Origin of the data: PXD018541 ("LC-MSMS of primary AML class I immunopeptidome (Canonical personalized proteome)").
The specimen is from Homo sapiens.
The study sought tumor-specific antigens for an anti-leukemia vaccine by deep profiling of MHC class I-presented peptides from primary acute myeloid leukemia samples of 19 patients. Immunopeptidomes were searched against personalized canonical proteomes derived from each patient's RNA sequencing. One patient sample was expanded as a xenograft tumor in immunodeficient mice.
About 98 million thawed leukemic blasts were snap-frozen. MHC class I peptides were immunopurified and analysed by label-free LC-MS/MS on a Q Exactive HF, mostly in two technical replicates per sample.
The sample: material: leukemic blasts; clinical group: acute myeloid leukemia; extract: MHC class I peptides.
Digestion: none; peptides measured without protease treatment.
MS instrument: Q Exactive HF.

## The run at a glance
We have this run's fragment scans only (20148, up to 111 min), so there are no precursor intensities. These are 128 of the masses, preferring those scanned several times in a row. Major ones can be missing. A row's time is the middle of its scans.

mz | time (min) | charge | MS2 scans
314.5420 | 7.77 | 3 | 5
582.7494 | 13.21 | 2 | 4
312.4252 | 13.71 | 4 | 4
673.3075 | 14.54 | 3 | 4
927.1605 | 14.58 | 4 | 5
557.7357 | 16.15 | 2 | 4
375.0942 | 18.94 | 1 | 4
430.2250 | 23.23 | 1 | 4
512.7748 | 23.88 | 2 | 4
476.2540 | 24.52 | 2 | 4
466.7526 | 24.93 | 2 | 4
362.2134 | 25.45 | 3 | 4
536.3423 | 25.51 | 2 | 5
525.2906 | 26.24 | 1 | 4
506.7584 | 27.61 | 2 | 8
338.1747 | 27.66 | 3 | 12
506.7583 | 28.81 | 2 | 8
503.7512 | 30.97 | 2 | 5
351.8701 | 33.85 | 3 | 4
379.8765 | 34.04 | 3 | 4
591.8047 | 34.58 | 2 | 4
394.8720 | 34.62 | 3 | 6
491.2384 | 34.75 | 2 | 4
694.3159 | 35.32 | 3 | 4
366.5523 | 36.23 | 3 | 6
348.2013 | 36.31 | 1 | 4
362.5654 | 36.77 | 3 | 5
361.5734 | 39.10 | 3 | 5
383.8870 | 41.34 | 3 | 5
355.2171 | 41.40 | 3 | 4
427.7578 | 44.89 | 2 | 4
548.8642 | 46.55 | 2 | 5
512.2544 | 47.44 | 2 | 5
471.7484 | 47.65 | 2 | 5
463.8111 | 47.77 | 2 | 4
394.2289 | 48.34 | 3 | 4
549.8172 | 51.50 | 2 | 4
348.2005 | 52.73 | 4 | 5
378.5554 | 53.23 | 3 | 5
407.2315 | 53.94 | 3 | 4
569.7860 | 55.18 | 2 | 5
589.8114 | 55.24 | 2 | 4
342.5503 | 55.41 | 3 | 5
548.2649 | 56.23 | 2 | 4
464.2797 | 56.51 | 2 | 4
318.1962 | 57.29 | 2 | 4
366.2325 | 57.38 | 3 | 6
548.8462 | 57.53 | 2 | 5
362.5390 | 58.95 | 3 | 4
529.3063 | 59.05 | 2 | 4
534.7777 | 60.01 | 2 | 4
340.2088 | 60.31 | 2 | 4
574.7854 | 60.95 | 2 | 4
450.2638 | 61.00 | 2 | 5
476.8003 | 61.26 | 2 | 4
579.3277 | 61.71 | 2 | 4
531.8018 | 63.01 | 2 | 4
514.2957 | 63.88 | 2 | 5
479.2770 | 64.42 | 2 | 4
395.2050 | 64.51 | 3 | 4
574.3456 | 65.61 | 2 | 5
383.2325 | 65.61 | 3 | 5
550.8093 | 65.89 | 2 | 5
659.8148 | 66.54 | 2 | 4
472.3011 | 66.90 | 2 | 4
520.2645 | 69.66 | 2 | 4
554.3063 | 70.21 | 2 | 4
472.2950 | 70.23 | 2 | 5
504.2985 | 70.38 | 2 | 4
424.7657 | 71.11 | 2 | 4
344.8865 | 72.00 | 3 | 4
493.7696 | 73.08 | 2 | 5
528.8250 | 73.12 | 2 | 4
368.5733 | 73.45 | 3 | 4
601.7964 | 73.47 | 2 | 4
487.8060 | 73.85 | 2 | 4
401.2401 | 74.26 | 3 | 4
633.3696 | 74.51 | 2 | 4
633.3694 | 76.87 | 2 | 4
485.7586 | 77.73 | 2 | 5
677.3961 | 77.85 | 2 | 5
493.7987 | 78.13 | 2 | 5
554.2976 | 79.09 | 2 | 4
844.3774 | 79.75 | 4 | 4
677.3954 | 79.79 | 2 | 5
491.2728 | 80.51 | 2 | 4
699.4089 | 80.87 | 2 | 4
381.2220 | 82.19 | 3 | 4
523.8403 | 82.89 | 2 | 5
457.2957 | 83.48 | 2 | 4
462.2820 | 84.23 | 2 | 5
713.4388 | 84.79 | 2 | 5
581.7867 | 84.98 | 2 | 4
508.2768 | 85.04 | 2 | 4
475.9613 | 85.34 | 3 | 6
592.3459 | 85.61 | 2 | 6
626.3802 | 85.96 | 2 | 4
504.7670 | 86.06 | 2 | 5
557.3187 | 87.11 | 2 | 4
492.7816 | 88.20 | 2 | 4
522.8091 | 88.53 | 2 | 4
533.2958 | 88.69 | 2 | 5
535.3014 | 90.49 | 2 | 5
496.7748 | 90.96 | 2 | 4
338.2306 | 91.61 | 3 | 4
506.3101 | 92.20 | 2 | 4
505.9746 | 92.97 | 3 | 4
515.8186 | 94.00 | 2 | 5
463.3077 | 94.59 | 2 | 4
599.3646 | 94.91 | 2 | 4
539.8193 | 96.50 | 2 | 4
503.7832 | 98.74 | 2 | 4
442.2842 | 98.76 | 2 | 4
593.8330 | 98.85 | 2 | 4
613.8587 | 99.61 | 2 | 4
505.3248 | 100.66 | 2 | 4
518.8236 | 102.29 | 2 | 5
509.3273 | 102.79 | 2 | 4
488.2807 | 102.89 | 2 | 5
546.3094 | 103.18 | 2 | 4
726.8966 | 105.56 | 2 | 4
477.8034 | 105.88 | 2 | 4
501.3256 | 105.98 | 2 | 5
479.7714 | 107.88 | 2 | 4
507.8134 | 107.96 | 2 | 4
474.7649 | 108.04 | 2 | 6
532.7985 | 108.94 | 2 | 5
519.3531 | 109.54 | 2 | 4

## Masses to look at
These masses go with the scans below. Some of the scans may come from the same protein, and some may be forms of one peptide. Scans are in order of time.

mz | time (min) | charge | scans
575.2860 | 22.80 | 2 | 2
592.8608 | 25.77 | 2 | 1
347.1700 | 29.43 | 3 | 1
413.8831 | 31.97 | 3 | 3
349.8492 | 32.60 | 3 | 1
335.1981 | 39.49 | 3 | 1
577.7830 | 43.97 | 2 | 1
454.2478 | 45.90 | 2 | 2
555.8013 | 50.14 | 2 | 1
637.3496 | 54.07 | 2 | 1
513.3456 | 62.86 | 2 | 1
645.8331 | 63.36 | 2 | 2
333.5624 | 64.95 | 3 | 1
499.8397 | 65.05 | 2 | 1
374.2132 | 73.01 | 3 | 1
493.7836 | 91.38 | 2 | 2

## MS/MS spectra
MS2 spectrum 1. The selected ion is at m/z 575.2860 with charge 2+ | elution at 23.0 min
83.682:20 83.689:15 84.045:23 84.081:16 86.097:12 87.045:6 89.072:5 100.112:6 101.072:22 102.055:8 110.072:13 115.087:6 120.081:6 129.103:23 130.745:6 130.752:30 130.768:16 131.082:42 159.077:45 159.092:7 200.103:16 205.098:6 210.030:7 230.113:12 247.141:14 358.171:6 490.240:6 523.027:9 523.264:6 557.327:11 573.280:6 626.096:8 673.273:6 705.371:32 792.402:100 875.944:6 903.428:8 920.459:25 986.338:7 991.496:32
Match: SAAQSSKREW, secure, 99%
Assignments: {"y6": 792.402, "b2": 159.077, "a2": 131.082, "y8": 991.496, "y5": 705.371, "y7": 920.459, "imm E-H2O": 84.045, "imm Q": 101.072, "internal-AQ": 200.103, "imm K-NH3": 84.081, "b3": 230.113, "y7-NH3": 903.428, "imm E": 102.055, "imm W": 159.092, "b4": 358.171, "y1": 205.098, "y3": 490.240, "y9-NH3(2+)": 523.264}

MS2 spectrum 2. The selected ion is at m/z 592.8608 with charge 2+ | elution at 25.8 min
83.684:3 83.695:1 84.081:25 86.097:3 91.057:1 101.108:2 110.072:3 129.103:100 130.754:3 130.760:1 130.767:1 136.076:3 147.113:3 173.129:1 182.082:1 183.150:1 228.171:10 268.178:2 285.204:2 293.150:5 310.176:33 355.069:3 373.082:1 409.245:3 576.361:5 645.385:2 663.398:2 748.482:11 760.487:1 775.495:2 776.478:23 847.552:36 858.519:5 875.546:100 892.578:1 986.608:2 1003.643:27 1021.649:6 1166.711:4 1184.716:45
Match: KRYKSIVKY, secure, 99%
Assignments: {"b7": 875.546, "parent": 1184.716, "a7": 847.552, "y2": 310.176, "b8": 1003.643, "imm K-NH3": 84.081, "b6": 776.478, "a6": 748.482, "internal-VK": 228.171, "y2-NH3": 293.150, "b7-NH3": 858.519, "b4": 576.361, "y3": 409.245, "imm L/I": 86.097, "imm Y": 136.076, "b5": 663.398, "b2": 285.204, "b8-NH3": 986.608, "b5-H2O": 645.385, "a1": 101.108, "b2-NH3": 268.178, "y1": 182.082}

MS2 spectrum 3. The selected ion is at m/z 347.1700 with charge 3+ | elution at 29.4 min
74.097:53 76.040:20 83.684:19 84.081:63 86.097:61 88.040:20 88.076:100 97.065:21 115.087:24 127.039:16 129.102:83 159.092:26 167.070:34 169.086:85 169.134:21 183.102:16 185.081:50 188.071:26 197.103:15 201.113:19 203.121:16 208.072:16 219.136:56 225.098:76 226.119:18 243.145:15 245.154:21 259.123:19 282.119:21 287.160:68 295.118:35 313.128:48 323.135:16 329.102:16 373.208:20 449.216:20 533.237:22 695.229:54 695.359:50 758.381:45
Match: GSHPVDNKW, uncertain, 60%; alternatively another sequence or form, uncertain, 40%
Assignments: {"imm K-NH3": 84.081, "y6": 758.381, "imm W": 159.092, "b3": 282.119, "imm D": 88.040}

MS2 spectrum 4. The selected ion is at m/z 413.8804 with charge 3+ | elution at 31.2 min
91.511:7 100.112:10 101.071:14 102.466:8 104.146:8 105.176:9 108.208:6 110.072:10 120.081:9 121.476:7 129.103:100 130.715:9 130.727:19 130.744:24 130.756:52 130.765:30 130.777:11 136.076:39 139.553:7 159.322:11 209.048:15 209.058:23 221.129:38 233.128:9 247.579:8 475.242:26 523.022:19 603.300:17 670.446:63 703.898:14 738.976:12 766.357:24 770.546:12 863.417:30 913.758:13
Match: KTFPYQHRY, secure, 99%
Assignments: {"imm Y": 136.076, "y6": 863.417, "y3": 475.242, "y5": 766.357, "y4": 603.300, "imm Q": 101.071, "imm H": 110.072, "imm F": 120.081}

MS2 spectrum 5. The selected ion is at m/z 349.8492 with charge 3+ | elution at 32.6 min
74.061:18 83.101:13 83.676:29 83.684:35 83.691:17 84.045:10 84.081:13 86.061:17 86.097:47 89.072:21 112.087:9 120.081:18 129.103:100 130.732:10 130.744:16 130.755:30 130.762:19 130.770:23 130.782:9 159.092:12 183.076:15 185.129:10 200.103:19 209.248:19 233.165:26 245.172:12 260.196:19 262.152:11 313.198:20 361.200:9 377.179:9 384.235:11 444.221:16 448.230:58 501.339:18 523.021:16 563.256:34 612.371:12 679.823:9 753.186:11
Match: GVRATDSRW, secure, 98%
Assignments: {"a2": 129.103, "y3": 448.230, "y4": 563.256, "b3": 313.198, "imm T": 74.061, "internal-RATD": 444.221, "imm W": 159.092, "b4": 384.235, "y2": 361.200, "imm R-NH3": 112.087}

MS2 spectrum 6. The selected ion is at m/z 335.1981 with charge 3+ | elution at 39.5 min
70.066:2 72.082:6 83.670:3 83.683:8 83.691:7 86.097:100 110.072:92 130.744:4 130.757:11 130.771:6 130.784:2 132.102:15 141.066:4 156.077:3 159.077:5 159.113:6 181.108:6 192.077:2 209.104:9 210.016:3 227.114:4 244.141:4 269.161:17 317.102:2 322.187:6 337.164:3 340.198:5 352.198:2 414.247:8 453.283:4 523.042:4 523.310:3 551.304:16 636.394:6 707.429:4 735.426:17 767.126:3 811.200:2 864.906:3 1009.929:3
Match: SRIGHIAHL, secure, 99%
Assignments: {"imm L/I": 86.097, "imm H": 110.072, "y2": 269.161, "b7": 735.426, "b5": 551.304, "y1": 132.102, "internal-AH": 209.104, "b4": 414.247, "internal-AH-CO": 181.108, "y3-H2O": 322.187, "y3": 340.198, "a7": 707.429, "b2-NH3": 227.114, "y4": 453.283, "b2": 244.141, "a5": 523.310}

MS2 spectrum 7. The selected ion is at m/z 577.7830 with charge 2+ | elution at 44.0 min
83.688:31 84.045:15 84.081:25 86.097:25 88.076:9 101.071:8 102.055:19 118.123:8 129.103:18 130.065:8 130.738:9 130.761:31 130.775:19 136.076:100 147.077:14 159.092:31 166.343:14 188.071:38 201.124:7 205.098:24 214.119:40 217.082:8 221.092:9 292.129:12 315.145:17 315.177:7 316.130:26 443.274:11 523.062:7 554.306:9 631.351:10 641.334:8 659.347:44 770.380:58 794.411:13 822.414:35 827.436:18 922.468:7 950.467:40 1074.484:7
Match: RSAKSEYQW, secure, 99%
Assignments: {"imm Y": 136.076, "b6": 659.347, "b8": 950.467, "b7": 822.414, "imm W": 159.092, "y2-NH3": 316.130, "imm K-NH3": 84.081, "y1": 205.098, "imm E": 102.055, "y2-H2O": 315.145, "imm E-H2O": 84.045, "a7": 794.411, "b4": 443.274, "a6": 631.351, "b6-H2O": 641.334, "imm Q": 101.071, "b3": 315.177}

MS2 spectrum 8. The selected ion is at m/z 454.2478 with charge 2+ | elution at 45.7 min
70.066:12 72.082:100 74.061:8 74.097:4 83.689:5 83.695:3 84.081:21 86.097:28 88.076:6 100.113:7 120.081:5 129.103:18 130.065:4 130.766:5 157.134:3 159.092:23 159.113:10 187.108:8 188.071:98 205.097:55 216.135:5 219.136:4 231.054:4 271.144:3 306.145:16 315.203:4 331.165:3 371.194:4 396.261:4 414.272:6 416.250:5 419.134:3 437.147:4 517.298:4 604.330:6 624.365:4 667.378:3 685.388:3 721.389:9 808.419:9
Match: VSKVSTTW, secure, 99%
Assignments: {"imm V": 72.082, "y1": 205.097, "imm W": 159.092, "imm K-NH3": 84.081, "y2": 306.145, "a2": 159.113, "y7": 808.419, "y6": 721.389, "imm T": 74.061, "b2": 187.108, "b4": 414.272, "internal-KVST": 416.250, "internal-SK": 216.135, "b3": 315.203, "b4-H2O": 396.261, "b7-H2O": 685.388}

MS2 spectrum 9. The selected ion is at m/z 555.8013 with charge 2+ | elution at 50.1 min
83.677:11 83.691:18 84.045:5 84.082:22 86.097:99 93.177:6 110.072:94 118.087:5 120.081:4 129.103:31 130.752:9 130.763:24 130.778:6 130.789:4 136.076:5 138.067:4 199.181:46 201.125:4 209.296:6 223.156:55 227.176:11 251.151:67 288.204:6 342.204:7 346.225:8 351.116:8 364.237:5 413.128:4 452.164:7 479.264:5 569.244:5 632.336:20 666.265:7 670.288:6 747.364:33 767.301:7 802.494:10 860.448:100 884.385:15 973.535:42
Match: HLLDNTERL, probable, 95%
Assignments: {"y7": 860.448, "imm L/I": 86.097, "imm H": 110.072, "b2": 251.151, "a2": 223.156, "internal-LL-CO": 199.181, "y8": 973.535, "y6": 747.364, "y5": 632.336, "internal-LL": 227.176, "b3-H2O": 346.225, "internal-LLD": 342.204, "y2": 288.204, "imm E-H2O": 84.045, "b4": 479.264, "b3": 364.237}

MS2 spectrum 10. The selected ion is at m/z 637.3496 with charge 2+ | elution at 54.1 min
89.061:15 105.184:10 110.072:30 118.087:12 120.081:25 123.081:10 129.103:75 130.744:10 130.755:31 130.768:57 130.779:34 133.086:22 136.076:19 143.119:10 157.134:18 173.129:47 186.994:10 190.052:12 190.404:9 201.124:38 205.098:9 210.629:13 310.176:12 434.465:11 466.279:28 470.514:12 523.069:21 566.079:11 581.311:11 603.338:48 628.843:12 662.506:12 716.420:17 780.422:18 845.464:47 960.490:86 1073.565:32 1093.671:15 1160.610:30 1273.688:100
Match: LSLDELHRKY, secure, 99%
Assignments: {"parent": 1273.688, "y7": 960.490, "y4": 603.338, "a2": 173.129, "y6": 845.464, "b2": 201.124, "y8": 1073.565, "imm H": 110.072, "y9": 1160.610, "y3": 466.279, "imm Y": 136.076, "y5": 716.420, "parent-NH3(2+)": 628.843, "y2": 310.176}

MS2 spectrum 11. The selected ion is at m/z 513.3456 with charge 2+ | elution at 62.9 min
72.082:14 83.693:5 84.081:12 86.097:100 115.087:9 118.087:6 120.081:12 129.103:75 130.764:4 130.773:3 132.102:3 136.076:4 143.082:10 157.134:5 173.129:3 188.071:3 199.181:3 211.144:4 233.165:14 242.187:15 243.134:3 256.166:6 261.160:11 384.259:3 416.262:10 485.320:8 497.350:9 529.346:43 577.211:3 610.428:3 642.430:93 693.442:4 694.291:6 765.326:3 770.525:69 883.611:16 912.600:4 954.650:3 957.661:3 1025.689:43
Match: AAIKIIRQL, secure, 99%
Assignments: {"imm L/I": 86.097, "y5": 642.430, "y6": 770.525, "y4": 529.346, "parent": 1025.689, "y7": 883.611, "internal-IK": 242.187, "imm K-NH3": 84.081, "b2": 143.082, "y3": 416.262, "b5": 497.350, "a2": 115.087, "b3": 256.166, "y1": 132.102, "b6": 610.428, "b4": 384.259, "y8": 954.650, "y2-NH3": 243.134}

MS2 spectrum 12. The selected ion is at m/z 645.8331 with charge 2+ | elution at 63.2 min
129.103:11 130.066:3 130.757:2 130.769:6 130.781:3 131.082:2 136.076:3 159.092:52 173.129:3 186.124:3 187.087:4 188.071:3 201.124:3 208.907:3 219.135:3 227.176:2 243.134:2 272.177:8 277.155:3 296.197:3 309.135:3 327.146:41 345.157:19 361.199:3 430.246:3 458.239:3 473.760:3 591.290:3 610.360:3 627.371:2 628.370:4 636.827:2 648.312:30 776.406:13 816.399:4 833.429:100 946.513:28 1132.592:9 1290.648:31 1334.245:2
Match: GTWIGKGTERW, secure, 99%
Assignments: {"y7": 833.429, "imm W": 159.092, "b3-H2O": 327.146, "y5": 648.312, "y8": 946.513, "b3": 345.157, "y6": 776.406, "y9": 1132.592, "y7-NH3": 816.399, "y1-H2O": 187.087, "b4": 458.239, "internal-GK": 186.124, "y2": 361.199, "a4": 430.246, "y8(2+)": 473.760, "y4": 591.290, "parent-H2O(2+)": 636.827, "a2": 131.082}

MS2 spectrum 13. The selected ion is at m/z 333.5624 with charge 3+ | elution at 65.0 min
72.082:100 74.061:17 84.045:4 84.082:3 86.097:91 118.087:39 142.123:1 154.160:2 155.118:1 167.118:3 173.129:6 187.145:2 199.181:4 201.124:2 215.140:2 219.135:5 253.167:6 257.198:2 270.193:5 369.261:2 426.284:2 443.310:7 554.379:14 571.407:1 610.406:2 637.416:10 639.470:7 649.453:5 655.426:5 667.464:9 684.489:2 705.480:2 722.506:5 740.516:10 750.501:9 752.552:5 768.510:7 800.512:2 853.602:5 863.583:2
Match: IRVGKIITV, secure, 99%
Assignments: {"imm V": 72.082, "imm L/I": 86.097, "y1": 118.087, "imm T": 74.061, "b5": 554.379, "b6": 667.464, "a6": 639.470, "b2-NH3": 253.167, "y2": 219.135, "b6-H2O": 649.453, "b2": 270.193, "imm K-NH3": 84.082, "b8-H2O": 863.583, "y2-H2O": 201.124, "b4": 426.284, "internal-IT-CO": 187.145, "internal-IT": 215.140, "b3": 369.261}

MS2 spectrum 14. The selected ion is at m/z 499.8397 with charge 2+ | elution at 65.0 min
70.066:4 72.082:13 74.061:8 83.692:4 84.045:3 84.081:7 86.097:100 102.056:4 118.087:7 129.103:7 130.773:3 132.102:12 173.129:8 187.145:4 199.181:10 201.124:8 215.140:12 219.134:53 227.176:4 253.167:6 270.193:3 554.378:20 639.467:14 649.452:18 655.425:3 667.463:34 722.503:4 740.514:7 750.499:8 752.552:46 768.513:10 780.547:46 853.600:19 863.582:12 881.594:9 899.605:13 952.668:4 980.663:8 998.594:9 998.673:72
Same neutral mass as scan 13, at another charge and at about the same time. Shared peaks include that scan's b2, b5, b6, y1 and y2.
Match: IRVGKIITV, secure, 99%
Assignments: {"imm L/I": 86.097, "parent": 998.673, "y2": 219.134, "a7": 752.552, "b7": 780.547, "b6": 667.463, "b5": 554.378, "a8": 853.600, "b6-H2O": 649.452, "a6": 639.467, "imm V": 72.082, "internal-IT": 215.140, "b8-H2O": 863.582, "internal-II-CO": 199.181, "b8": 881.594, "imm T": 74.061, "y2-H2O": 201.124, "imm K-NH3": 84.081, "y1": 118.087, "b2-NH3": 253.167, "internal-IT-CO": 187.145, "internal-II": 227.176, "b2": 270.193}

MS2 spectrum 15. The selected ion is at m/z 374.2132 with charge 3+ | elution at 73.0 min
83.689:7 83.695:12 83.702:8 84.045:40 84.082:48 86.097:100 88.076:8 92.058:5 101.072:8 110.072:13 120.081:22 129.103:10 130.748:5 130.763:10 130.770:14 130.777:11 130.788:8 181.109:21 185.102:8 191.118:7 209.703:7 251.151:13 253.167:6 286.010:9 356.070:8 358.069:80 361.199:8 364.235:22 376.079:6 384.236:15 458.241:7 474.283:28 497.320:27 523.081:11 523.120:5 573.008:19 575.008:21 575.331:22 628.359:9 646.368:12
Match: KAFQATLRW, secure, 99%
Assignments: {"imm L/I": 86.097, "imm K-NH3": 84.082, "imm Q-NH3": 84.045, "y3": 474.283, "y4": 575.331, "imm F": 120.081, "y5": 646.368, "y5-H2O": 628.359, "y2": 361.199, "imm Q": 101.072, "b4-NH3": 458.241}

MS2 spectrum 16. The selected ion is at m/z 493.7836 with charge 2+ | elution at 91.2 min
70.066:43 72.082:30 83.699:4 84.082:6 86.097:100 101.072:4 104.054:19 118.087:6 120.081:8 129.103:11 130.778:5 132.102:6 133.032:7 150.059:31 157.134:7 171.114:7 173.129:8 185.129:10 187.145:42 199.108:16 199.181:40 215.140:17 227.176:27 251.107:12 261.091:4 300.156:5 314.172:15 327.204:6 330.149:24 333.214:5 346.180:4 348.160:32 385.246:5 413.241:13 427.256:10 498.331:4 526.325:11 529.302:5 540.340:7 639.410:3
Match: ILLAEVPTM, secure, 99%
Assignments: {"imm L/I": 86.097, "imm P": 70.066, "a2": 199.181, "y3": 348.160, "y1": 150.059, "imm V": 72.082, "b2": 227.176, "y3-H2O": 330.149, "imm M": 104.054, "internal-PT": 199.108, "internal-LAE": 314.172, "internal-LAEV": 413.241, "y2": 251.107, "internal-LA": 185.129, "internal-LLAE": 427.256, "internal-LA-CO": 157.134, "internal-PT-CO": 171.114, "b5": 540.340, "internal-AEV": 300.156, "b6": 639.410}

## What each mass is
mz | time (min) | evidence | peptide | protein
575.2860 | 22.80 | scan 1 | SAAQSSKREW | SLC44A1
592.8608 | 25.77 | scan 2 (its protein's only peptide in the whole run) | KRYKSIVKY | FDPS (rests on one peptide)
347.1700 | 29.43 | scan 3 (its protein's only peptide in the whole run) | GSHPVDNKW (uncertain) | MED1, if the peptide is right (rests on one peptide)
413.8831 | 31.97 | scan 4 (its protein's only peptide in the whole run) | KTFPYQHRY | THOC2 (rests on one peptide)
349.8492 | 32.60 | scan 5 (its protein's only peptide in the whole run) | GVRATDSRW | FBXO46 (rests on one peptide)
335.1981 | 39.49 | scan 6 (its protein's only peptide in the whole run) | SRIGHIAHL | TRMT5 (rests on one peptide)
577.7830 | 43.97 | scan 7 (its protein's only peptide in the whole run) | RSAKSEYQW | CEP78 (rests on one peptide)
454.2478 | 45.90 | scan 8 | VSKVSTTW | FBXO5
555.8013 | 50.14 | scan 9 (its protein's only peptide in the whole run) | HLLDNTERL | VTI1A (rests on one peptide)
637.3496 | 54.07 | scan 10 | LSLDELHRKY | ATP1A1
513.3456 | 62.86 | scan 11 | AAIKIIRQL | TERF2IP
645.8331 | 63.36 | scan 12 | GTWIGKGTERW | UBE2O
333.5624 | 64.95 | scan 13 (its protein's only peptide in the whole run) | IRVGKIITV | YARS1 (rests on one peptide)
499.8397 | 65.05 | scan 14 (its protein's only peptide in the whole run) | IRVGKIITV | YARS1 (rests on one peptide)
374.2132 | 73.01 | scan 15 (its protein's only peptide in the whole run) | KAFQATLRW | BRAT1 (rests on one peptide)
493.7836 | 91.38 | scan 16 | ILLAEVPTM | POLR1C